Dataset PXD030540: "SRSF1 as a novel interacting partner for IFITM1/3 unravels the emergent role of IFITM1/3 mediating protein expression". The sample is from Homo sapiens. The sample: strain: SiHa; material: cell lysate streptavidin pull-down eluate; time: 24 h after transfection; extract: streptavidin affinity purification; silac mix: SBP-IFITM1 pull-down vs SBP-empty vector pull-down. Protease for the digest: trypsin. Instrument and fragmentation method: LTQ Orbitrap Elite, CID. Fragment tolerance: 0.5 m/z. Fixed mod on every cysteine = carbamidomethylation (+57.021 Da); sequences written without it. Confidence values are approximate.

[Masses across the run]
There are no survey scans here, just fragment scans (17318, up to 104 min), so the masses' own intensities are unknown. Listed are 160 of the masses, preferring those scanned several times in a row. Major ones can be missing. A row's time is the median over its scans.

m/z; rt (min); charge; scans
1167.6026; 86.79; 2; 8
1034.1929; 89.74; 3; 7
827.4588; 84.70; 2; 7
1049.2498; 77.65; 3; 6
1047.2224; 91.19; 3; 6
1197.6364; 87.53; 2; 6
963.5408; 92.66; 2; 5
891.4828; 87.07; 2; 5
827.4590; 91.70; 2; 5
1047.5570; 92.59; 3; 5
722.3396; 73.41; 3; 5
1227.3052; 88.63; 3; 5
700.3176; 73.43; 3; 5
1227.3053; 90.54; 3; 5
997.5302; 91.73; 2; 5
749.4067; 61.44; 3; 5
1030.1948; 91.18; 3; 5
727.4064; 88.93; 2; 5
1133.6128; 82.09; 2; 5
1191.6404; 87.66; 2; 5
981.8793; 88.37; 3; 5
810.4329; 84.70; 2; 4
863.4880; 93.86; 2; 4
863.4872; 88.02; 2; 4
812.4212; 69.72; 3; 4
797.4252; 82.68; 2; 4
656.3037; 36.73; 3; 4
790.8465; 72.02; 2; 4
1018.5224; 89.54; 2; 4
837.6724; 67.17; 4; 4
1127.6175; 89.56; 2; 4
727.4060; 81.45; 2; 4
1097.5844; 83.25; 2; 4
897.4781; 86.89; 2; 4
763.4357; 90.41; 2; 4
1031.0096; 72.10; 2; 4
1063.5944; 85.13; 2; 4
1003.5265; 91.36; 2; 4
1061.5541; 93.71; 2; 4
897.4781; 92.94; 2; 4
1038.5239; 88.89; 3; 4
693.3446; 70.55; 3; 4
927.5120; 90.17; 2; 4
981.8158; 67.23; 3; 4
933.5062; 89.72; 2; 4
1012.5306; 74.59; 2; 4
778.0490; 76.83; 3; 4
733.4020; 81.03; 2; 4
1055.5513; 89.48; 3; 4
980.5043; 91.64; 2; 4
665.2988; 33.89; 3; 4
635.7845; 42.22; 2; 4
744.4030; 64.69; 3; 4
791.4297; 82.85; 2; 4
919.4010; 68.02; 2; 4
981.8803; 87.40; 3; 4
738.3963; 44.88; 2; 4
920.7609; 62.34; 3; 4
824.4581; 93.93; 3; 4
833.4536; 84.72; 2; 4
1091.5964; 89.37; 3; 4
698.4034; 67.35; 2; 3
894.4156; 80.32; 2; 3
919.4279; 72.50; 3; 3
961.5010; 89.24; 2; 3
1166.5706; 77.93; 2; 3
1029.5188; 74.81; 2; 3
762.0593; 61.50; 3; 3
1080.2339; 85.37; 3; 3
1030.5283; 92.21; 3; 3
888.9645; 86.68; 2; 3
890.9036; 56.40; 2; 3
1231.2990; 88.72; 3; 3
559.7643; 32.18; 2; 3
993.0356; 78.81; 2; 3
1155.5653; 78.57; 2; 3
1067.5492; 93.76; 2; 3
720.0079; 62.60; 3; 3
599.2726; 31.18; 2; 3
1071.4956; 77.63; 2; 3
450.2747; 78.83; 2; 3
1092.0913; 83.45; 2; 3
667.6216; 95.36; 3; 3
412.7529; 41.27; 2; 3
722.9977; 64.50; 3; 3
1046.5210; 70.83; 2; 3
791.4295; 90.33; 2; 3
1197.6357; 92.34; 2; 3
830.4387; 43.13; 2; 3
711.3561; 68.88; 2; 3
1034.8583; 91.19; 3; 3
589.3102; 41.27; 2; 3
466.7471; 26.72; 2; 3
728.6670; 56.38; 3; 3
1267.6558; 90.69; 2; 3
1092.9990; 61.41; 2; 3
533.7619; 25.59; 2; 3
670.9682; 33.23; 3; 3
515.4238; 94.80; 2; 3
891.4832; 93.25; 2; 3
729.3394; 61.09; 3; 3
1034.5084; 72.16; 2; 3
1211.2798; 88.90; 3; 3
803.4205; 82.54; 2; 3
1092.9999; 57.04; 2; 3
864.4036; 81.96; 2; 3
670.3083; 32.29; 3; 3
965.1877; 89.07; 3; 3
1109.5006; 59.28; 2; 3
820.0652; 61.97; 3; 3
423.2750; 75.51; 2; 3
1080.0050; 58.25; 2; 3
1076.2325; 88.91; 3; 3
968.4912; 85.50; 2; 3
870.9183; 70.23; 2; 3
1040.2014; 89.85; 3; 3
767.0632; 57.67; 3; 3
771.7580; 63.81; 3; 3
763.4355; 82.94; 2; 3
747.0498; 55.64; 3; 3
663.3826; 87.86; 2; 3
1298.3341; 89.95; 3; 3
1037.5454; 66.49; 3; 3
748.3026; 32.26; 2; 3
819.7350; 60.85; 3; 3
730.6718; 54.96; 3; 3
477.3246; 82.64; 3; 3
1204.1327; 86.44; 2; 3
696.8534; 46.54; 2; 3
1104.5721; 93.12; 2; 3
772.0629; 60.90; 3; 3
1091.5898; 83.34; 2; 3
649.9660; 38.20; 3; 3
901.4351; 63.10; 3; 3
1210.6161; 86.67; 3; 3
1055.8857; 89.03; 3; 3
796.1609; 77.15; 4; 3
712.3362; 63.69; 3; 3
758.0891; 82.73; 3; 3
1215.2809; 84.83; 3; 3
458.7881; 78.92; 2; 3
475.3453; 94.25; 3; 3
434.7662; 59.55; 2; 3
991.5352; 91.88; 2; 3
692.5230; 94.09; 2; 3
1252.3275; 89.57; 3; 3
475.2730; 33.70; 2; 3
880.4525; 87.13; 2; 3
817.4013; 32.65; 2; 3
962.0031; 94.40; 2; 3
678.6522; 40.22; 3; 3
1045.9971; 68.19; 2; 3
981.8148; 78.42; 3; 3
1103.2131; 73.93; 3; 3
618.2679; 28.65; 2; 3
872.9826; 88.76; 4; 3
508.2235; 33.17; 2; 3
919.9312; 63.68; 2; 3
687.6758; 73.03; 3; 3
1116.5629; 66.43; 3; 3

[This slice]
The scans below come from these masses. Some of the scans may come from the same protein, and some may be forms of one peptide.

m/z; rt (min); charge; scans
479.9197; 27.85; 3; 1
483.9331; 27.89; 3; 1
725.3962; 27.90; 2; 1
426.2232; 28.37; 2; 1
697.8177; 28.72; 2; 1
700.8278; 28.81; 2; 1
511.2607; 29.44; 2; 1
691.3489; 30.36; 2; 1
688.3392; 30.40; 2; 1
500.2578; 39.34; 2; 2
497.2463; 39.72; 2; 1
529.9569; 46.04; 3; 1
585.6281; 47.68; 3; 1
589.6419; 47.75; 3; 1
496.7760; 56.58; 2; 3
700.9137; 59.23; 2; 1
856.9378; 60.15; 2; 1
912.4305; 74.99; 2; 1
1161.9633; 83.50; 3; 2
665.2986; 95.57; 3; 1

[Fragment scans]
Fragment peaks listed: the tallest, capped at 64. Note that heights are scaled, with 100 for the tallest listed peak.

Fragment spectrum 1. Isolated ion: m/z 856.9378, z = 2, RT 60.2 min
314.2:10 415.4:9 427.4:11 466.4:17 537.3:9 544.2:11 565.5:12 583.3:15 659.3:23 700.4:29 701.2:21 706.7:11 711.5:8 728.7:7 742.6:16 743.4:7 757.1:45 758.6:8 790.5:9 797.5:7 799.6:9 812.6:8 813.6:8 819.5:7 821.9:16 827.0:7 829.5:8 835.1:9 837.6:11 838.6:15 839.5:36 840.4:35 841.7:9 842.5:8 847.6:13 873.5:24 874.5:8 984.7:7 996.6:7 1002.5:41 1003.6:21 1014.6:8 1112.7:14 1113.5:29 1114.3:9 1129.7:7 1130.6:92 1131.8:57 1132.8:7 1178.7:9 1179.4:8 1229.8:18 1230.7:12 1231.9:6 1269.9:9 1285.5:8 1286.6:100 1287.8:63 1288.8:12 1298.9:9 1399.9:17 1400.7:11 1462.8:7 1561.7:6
What each peak is:
314.2: b3
415.4: y3
427.4: b4
466.4: b5-18
544.2: y4
583.3: b6
659.3: y5
700.4: y12^2
711.5: b7
757.1: y13^2
758.6: y6
873.5: y7
874.5: y7 M+1
1002.5: y8
1003.6: y8 M+1
1113.5: y9-17
1114.3: y9-17 M+1
1130.6: y9
1229.8: y10
1230.7: y10 M+1
1286.6: y11
1399.9: y12
1400.7: y12 M+1
Candidates:
1) EALLGVQEDVDEYVK(+6), 99%

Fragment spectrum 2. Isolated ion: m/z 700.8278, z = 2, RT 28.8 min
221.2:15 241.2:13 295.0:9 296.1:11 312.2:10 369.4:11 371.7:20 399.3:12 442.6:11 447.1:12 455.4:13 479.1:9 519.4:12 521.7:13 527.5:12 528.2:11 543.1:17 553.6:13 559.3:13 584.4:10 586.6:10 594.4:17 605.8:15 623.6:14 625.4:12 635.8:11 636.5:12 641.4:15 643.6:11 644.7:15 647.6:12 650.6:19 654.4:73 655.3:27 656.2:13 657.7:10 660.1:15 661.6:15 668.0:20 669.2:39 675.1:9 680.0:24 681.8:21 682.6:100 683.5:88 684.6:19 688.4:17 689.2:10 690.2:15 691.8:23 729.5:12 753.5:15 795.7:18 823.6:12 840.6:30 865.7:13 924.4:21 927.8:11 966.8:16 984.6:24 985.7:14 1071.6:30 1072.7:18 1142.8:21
What each peak is:
241.2: b2-18
312.2: b3-18
399.3: b4-18
636.5: y13^2 or y6-18
654.4: y6
655.3: y6 M+1
691.8: precursor-18^2
753.5: y7
840.6: y8
984.6: y10
985.7: y10 M+1
1071.6: y11
1072.7: y11 M+1
Candidates:
1) EEASGSSVTAEEAK(+6), 99%

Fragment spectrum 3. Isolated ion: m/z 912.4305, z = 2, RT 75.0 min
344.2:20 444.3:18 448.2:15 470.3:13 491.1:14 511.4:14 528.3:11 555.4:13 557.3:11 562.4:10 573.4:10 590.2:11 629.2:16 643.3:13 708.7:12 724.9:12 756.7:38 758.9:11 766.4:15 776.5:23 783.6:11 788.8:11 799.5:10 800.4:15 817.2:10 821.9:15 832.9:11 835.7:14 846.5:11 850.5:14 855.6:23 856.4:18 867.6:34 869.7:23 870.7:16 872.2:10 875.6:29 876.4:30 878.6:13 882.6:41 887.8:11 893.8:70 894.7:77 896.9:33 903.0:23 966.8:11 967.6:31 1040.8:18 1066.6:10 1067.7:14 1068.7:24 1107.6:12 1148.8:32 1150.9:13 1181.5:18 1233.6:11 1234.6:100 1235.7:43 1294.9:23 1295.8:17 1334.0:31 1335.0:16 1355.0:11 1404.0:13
What each peak is:
344.2: y2 or b4
491.1: b5
562.4: a6
590.2: b6
629.2: y5
776.5: y6
855.6: y15^2
1234.6: y10
1235.7: y10 M+1
1334.0: y11
1335.0: y11 M+1
Candidates:
1) NGDGFVSLEEFLGDYR(+6), 50%
2) something else, 50%

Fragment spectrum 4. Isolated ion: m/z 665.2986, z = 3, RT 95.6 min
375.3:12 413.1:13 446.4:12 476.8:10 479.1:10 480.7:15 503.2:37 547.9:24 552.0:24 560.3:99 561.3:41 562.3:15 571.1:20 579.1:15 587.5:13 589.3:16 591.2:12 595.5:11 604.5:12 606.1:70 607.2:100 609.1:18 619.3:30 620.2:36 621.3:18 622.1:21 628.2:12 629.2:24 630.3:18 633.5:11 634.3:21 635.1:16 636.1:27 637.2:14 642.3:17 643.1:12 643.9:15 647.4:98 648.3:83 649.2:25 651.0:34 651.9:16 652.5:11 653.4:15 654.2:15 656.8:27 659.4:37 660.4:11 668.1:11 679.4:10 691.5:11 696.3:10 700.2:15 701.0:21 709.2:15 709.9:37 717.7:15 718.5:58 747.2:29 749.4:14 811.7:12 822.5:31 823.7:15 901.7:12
What each peak is:
636.1: y4 or b13^2
659.4: precursor-18^3
717.7: y13^2
Candidates:
1) MDQEGGGDGQKAPSFQWR, 80%
2) something else, 20%

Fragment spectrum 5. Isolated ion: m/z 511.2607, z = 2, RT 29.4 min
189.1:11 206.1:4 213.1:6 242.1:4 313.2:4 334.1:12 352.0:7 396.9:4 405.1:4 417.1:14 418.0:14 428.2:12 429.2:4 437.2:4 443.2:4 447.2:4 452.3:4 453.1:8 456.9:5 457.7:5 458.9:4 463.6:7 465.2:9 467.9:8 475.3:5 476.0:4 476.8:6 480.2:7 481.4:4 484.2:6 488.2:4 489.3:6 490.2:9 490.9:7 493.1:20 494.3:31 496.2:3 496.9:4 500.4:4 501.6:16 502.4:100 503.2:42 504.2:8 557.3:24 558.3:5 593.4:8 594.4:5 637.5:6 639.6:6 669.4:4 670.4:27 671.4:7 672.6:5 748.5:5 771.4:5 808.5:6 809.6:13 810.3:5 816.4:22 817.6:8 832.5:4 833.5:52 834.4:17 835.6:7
What each peak is:
189.1: b2
334.1: b3-18
417.1: y7^2
428.2: y4
429.2: y4 M+1
447.2: b4-18
465.2: b4
467.9: y8^2
502.4: precursor-18^2
557.3: y5
558.3: y5 M+1
670.4: y6
671.4: y6 M+1
816.4: y7-17
817.6: y7-17 M+1
833.5: y7
834.4: y7 M+1
Candidates:
1) STYIESSTK(+6), 99%

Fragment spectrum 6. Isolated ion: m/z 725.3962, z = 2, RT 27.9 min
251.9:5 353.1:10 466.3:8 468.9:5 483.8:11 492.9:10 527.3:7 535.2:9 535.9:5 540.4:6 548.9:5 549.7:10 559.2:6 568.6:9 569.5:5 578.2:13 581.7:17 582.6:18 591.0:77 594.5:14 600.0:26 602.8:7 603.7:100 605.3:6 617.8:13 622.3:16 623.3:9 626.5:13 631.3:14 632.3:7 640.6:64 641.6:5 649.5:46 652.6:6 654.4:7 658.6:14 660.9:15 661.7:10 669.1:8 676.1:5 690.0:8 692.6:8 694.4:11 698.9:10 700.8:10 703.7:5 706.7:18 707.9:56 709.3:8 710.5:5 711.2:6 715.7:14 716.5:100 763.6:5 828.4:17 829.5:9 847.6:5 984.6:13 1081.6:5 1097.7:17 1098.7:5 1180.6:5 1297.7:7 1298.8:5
What each peak is:
353.1: y3
466.3: y4
492.9: b9^2
591.0: b11-18^2
594.5: a5 or y11-18^2
600.0: b11^2
603.7: y11^2 or y5
605.3: b5-17
622.3: b5
623.3: b5 M+1
640.6: b12-18^2
649.5: b12^2
660.9: y12^2
716.5: precursor-18^2
828.4: y8
847.6: b8
984.6: b9
1097.7: b10
1098.7: b10 M+1
1180.6: b11-18
1297.7: b12
1298.8: b12 M+1
Candidates:
1) EDSQR(+6)PGAHLTVK(+6), 99%

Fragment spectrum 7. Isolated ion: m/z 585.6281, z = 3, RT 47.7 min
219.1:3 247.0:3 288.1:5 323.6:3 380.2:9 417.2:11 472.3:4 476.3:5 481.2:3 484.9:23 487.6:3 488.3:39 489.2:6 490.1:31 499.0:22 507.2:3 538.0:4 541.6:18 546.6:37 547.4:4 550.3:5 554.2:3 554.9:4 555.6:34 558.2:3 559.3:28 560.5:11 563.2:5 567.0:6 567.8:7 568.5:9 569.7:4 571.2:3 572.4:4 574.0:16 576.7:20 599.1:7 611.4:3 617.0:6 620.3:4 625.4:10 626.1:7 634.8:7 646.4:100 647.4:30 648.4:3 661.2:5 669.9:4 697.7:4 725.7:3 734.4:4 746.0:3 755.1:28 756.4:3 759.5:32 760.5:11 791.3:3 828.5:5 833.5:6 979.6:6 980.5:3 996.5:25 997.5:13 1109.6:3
What each peak is:
380.2: y7^2
417.2: y3 or b8^2
472.3: b4-18
488.3: y4
489.2: y4 M+1
490.1: y9^2 or b9-18^2
499.0: b9^2
555.6: b10^2
559.3: y5
560.5: y5 M+1
599.1: b11^2
625.4: b12-18^2
646.4: y6
647.4: y6 M+1
669.9: b13^2
734.4: b14^2
755.1: y14^2
759.5: y7
760.5: y7 M+1
828.5: y15^2
833.5: b8
979.6: y9
980.5: y9 M+1
996.5: b9
997.5: b9 M+1
1109.6: b10
Candidates:
1) VFDKDGNGYISAAELR, 99%

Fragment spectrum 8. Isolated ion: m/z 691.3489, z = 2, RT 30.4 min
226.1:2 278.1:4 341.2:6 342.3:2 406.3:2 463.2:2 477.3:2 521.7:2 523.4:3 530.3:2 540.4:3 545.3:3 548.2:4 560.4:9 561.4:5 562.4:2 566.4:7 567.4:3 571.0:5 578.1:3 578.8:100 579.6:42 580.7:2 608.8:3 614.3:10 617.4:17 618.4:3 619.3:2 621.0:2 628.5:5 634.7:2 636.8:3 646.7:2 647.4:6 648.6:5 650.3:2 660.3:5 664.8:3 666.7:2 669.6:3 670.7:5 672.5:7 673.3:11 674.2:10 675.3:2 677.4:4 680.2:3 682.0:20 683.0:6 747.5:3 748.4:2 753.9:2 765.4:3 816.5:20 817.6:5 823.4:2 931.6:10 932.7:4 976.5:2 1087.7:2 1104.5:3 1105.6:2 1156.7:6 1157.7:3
What each peak is:
226.1: b3
406.3: y4
463.2: y5
560.4: y6
566.4: b6
567.4: b6 M+1
578.8: y12^2
614.3: y13^2
617.4: y7
618.4: y7 M+1
677.4: b7-17
747.5: b8-18
765.4: b8
816.5: y9
817.6: y9 M+1
931.6: y10
932.7: y10 M+1
976.5: b11
1156.7: y12
1157.7: y12 M+1
Candidates:
1) GPAPQDQAGPGGAPR(+6), 99%

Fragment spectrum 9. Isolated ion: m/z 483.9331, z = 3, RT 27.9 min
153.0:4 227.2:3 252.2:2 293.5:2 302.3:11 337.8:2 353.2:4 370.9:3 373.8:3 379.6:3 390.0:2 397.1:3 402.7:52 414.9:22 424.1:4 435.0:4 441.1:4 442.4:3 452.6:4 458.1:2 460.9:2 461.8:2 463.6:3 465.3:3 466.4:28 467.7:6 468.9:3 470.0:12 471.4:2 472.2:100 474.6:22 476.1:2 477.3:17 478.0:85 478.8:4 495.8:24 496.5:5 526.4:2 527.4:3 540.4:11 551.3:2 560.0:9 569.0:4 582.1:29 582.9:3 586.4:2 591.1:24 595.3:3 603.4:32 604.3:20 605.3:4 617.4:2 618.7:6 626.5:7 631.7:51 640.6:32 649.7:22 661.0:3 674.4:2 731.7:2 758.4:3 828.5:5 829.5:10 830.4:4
Same neutral mass as scan 6, at another charge and at about the same time. Shared peaks include scan 6's b12^2, y3, y4, y8 and y12^2.
What each peak is:
153.0: y1
252.2: y2
302.3: y5^2
353.2: y3
402.7: y11^3
414.9: y8^2
466.4: y4
478.0: precursor-18^3
495.8: y9^2
540.4: b10-18^2
560.0: y10^2
591.1: b11-18^2
603.4: y5
640.6: b12-18^2
649.7: b12^2
661.0: y12^2
674.4: y6
828.5: y8
829.5: b8-18
Candidates:
1) EDSQR(+6)PGAHLTVK(+6), 99%

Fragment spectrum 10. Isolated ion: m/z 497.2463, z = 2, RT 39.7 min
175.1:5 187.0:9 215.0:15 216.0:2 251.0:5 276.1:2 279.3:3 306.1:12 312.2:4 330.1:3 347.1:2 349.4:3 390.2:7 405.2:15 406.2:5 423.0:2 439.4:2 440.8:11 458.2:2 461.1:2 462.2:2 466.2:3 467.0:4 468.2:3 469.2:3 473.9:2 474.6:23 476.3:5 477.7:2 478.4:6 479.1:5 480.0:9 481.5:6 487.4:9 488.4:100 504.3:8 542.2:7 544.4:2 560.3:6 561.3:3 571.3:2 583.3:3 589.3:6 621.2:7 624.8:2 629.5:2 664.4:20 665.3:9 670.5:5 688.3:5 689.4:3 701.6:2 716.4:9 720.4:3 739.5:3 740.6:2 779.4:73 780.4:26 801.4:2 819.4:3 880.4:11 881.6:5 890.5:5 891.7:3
What each peak is:
175.1: y1
187.0: a2
215.0: b2
306.1: y2
312.2: b3-18
330.1: b3
390.2: y6^2
405.2: y3
406.2: y3 M+1
440.8: y7^2
462.2: a4
487.4: y4-17
488.4: precursor-18^2
504.3: y4
571.3: b5-18
589.3: b5
664.4: y5
665.3: y5 M+1
688.3: b6
689.4: b6 M+1
779.4: y6
780.4: y6 M+1
801.4: b7-18
819.4: b7
880.4: y7
881.6: y7 M+1
Candidates:
1) LTDCVVMR, 99%

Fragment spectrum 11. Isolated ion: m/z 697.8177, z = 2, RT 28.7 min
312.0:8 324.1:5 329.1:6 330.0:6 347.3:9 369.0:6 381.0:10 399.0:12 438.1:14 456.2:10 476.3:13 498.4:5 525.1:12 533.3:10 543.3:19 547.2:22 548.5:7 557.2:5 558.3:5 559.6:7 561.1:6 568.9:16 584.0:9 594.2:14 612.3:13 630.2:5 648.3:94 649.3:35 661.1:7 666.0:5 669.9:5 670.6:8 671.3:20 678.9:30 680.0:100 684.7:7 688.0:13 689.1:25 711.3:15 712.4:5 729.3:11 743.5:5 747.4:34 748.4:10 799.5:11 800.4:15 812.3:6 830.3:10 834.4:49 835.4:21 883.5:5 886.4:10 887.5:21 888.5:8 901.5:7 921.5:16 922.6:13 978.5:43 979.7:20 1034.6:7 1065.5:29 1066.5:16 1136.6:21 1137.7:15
Relative to scan 2, this peptide measures about 6.02 Da lighter. Shifted by that mass: scan 2's y6 to 648.3, y7 to 747.4, y8 to 834.4, y10 to 978.5, y11 to 1065.5.
What each peak is:
312.0: b3-18
329.1: y3-18
347.3: y3
456.2: b5-18
476.3: y4
533.3: y11^2 or a6
543.3: b6-18
547.2: y5
561.1: b6
568.9: y12^2
648.3: y6
649.3: y6 M+1
689.1: precursor-18^2
729.3: b8-18
747.4: y7
748.4: y7 M+1
830.3: b9-18
834.4: y8
835.4: y8 M+1
901.5: b10-18
921.5: y9
978.5: y10
979.7: y10 M+1
1065.5: y11
1066.5: y11 M+1
1136.6: y12
1137.7: y12 M+1
Candidates:
1) EEASGSSVTAEEAK, 99%

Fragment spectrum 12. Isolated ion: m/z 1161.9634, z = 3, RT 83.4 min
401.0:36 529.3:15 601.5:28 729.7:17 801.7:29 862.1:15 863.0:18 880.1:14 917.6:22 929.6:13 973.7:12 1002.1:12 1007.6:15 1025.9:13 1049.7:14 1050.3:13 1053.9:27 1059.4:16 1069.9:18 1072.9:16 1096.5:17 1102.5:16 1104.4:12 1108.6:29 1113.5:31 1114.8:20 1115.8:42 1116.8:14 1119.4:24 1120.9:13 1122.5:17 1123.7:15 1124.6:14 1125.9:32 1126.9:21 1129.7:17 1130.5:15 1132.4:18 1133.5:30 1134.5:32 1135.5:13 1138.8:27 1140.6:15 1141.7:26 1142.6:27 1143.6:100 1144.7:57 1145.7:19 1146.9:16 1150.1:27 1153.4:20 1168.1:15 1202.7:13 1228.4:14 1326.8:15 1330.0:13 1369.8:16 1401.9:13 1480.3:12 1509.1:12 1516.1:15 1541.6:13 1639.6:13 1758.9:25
What each peak is: none
Candidates: no confident match

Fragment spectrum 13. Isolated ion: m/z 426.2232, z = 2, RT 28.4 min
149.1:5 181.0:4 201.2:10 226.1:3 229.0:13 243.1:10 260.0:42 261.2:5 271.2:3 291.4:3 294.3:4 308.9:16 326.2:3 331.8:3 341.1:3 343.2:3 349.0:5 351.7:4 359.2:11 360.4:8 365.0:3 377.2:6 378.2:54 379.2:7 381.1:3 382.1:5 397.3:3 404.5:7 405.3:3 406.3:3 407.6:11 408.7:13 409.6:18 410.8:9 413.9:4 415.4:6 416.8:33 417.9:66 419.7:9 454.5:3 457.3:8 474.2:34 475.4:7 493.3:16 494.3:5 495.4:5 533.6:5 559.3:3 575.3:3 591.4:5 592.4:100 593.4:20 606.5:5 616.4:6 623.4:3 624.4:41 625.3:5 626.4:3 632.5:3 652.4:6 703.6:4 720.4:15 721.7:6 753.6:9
What each peak is:
243.1: b2-17
260.0: b2
359.2: b3
378.2: y3
379.2: y3 M+1
416.8: precursor-18^2
474.2: b4
475.4: b4 M+1
493.3: y4
494.3: y4 M+1
575.3: y5-17
592.4: y5
593.4: y5 M+1
720.4: y6
Candidates:
1) MQVDPQK(+6), 98%

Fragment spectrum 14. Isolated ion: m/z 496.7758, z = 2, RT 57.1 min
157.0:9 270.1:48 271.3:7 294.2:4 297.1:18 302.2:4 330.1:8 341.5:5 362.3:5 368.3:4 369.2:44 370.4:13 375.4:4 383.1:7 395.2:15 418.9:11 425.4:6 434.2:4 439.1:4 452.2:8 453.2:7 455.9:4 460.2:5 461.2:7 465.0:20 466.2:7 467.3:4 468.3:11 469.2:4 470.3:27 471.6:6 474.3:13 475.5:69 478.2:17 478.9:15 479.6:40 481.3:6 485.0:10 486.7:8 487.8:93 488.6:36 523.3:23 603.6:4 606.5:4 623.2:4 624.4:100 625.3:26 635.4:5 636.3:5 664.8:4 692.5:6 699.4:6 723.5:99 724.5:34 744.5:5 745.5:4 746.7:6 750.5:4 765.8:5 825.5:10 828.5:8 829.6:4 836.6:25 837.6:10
What each peak is: none
Candidates: not identified

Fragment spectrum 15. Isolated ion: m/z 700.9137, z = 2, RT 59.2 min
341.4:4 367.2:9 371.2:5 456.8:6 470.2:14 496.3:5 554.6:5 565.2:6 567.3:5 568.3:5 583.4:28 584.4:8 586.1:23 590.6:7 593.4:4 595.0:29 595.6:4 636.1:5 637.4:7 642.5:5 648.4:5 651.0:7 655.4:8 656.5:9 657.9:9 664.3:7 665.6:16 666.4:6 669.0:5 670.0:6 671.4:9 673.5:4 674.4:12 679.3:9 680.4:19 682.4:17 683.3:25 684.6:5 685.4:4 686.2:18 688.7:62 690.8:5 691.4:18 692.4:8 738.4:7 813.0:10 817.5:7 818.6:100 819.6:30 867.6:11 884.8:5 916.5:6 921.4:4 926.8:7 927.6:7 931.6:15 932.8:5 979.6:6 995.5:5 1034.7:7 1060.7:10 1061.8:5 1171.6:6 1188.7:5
What each peak is:
341.4: b3
367.2: y3
470.2: b4
583.4: b5
584.4: b5 M+1
586.1: y10-18^2
593.4: y5
595.0: y10^2
680.4: b6
818.6: y7
819.6: y7 M+1
931.6: y8
932.8: y8 M+1
1034.7: b9
1060.7: y9
1061.8: y9 M+1
1171.6: y10-17
1188.7: y10
Candidates:
1) IVQELPQLLDAR(+6), 99%

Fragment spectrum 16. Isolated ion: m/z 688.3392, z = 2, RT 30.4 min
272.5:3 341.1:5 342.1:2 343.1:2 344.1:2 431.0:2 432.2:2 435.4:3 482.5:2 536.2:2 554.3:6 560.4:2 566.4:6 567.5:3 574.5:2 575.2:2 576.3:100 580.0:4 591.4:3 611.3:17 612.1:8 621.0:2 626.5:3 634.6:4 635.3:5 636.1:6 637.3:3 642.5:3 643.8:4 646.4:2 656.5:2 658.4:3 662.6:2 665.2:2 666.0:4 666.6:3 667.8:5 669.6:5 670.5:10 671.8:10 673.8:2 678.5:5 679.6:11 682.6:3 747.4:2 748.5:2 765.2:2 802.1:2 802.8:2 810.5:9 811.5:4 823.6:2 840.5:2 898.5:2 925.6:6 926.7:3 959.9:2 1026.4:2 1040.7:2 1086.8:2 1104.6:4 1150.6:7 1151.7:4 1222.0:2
Compared with scan 8, this peptide measures about 6.02 Da lighter. The peaks in common include scan 8's b6. Moved by the same mass: scan 8's y6 to 554.3, y7 to 611.3, y9 to 810.5, y10 to 925.6, y12 to 1150.6.
What each peak is:
343.1: y3
554.3: y6
566.4: b6
576.3: y12^2
611.3: y7
612.1: y7 M+1
679.6: precursor-18^2
682.6: y8
810.5: y9
811.5: y9 M+1
925.6: y10
926.7: y10 M+1
1104.6: b13
1150.6: y12
1151.7: y12 M+1
Candidates:
1) GPAPQDQAGPGGAPR, 99%

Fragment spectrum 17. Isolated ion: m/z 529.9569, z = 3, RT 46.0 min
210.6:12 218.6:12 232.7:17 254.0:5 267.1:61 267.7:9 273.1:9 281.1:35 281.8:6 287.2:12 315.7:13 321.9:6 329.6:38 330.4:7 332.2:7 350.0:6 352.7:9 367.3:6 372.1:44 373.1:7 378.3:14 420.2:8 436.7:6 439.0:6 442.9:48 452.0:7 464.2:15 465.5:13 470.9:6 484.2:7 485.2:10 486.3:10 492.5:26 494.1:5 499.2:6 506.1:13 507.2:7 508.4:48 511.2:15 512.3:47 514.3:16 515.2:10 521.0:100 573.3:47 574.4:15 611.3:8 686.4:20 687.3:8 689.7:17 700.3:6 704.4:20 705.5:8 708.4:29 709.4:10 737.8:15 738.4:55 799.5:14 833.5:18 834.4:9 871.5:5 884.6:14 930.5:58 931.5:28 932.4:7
What each peak is:
232.7: b4^2
281.1: b5^2
287.2: y5^2
329.6: b6^2
367.3: b3
378.3: b7^2
442.9: b8^2
464.2: b4
492.5: y13^3
508.4: b9^2
514.3: y9^2
573.3: y5
574.4: y5 M+1
611.3: y11^2
686.4: y6-18
689.7: y12^2
704.4: y6
705.5: y6 M+1
737.8: y13^2
833.5: y7
834.4: y7 M+1
884.6: b8
930.5: y8
931.5: y8 M+1
Candidates:
1) LPRPPPPEMPESLK, 99%

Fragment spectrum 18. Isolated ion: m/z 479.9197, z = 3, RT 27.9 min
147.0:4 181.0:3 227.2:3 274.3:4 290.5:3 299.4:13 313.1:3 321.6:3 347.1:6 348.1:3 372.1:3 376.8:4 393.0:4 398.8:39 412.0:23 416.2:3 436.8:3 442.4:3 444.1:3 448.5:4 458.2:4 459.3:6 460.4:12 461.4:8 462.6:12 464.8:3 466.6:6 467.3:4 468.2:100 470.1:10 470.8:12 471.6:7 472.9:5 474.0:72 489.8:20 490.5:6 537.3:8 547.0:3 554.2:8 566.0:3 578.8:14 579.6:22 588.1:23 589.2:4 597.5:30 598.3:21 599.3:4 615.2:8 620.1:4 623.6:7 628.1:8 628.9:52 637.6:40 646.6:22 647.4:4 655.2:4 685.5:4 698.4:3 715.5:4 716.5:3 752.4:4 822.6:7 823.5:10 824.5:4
What each peak is:
227.2: b2-18
299.4: y5^2
412.0: y8^2
460.4: y4 or b4
474.0: precursor-18^3
489.8: b9^2 or y9^2
579.6: y5-18
588.1: b11-18^2
597.5: y5 or y11^2
637.6: b12-18^2
646.6: b12^2
822.6: y8
823.5: b8-18
824.5: b8-18 M+1
Candidates:
1) EDSQRPGAHLTVK, 99%

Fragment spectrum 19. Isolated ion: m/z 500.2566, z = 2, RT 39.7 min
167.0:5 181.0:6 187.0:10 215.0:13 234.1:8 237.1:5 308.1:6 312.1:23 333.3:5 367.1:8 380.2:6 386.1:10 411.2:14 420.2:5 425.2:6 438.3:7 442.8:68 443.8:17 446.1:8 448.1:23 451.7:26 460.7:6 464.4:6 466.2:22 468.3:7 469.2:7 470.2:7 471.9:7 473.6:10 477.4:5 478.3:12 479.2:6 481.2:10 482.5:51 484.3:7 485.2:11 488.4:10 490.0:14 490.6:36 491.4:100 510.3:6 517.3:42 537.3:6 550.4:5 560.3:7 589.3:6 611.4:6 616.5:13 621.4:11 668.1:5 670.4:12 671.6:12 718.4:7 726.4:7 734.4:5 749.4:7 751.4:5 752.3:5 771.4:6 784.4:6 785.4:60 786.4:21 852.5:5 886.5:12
Against scan 10, this peptide measures about 6.02 Da heavier. The peaks in common include scan 10's b2 and b5. Moved by the same mass: that scan's y3 to 411.2, y4 to 510.3, y5 to 670.4, y6 to 785.4, y7 to 886.5.
What each peak is:
187.0: a2
215.0: b2
312.1: y2 or b3-18
411.2: y3
490.0: b4
491.4: precursor-18^2
510.3: y4
589.3: b5
670.4: y5
785.4: y6
786.4: y6 M+1
886.5: y7
Candidates:
1) LTDCVVMR(+6), 99%

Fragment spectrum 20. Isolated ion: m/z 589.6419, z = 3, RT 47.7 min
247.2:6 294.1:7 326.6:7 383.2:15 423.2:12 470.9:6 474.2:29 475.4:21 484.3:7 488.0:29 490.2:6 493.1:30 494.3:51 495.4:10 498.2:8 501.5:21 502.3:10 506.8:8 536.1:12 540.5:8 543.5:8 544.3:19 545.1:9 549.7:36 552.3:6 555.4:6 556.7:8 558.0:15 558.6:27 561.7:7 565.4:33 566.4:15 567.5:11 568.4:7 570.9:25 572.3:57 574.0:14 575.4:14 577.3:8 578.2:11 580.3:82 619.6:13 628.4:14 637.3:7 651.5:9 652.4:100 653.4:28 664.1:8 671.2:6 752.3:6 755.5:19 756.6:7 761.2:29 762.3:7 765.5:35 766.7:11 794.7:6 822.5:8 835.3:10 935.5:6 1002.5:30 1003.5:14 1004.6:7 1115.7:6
What each peak is:
247.2: b2
423.2: y3
484.3: y9-18^2
493.1: y9^2 or b9-18^2
494.3: y4
495.4: y4 M+1
556.7: y15^3
558.6: b10^2
565.4: y5
566.4: y5 M+1
637.3: b12^2
652.4: y6
653.4: y6 M+1
761.2: y14^2
765.5: y7
766.7: y7 M+1
1002.5: b9
1003.5: b9 M+1
1115.7: b10
Candidates:
1) VFDK(+6)DGNGYISAAELR(+6), 99%

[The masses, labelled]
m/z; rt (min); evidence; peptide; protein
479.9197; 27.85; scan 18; EDSQRPGAHLTVK; HNRNPA1 (or a close relative)
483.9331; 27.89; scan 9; EDSQR(+6)PGAHLTVK(+6); HNRNPA1 (or a close relative)
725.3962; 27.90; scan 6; EDSQR(+6)PGAHLTVK(+6); HNRNPA1 (or a close relative)
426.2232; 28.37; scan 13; MQVDPQK(+6); SLC25A3
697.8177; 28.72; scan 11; EEASGSSVTAEEAK; XRCC5
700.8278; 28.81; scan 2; EEASGSSVTAEEAK(+6); XRCC5
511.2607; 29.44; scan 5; STYIESSTK(+6); CLPTM1
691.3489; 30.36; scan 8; GPAPQDQAGPGGAPR(+6); CLPTM1
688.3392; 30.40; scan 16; GPAPQDQAGPGGAPR; CLPTM1
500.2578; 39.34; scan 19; LTDCVVMR(+6); HNRNPA1 (or a close relative)
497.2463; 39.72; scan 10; LTDCVVMR; HNRNPA1 (or a close relative)
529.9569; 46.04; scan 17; LPRPPPPEMPESLK; SLC25A3
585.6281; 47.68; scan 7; VFDKDGNGYISAAELR; CALM1
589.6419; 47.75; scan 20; VFDK(+6)DGNGYISAAELR(+6); CALM1
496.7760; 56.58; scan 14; unlabelled; -
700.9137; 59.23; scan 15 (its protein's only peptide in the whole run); IVQELPQLLDAR(+6); NCEH1 (rests on one peptide)
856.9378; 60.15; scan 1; EALLGVQEDVDEYVK(+6); RCN2
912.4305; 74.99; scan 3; NGDGFVSLEEFLGDYR(+6) (only a guess); RCN2, if the peptide is right
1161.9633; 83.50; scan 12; unlabelled; -
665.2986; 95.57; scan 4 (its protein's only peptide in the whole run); MDQEGGGDGQKAPSFQWR (uncertain); SETD1A, if the peptide is right (rests on one peptide)

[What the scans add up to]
- Scans 5, 8 and 16: 2 peptides of Putative lipid scramblase CLPTM1 (CLPTM1, O96005). These scans cover residues 76-90 and 461-469 of its 669 residues.
- Scans 6, 9, 10, 18 and 19: 2 peptides of Heterogeneous nuclear ribonucleoprotein A1 (HNRNPA1, P09651). These scans cover residues 40-47 and 93-105 of its 372 residues. Each could also come from a close relative.
- Scans 13 and 17: 2 peptides of Solute carrier family 25 member 3 (SLC25A3, Q00325). These scans cover residues 93-99 and 342-355 of its 362 residues.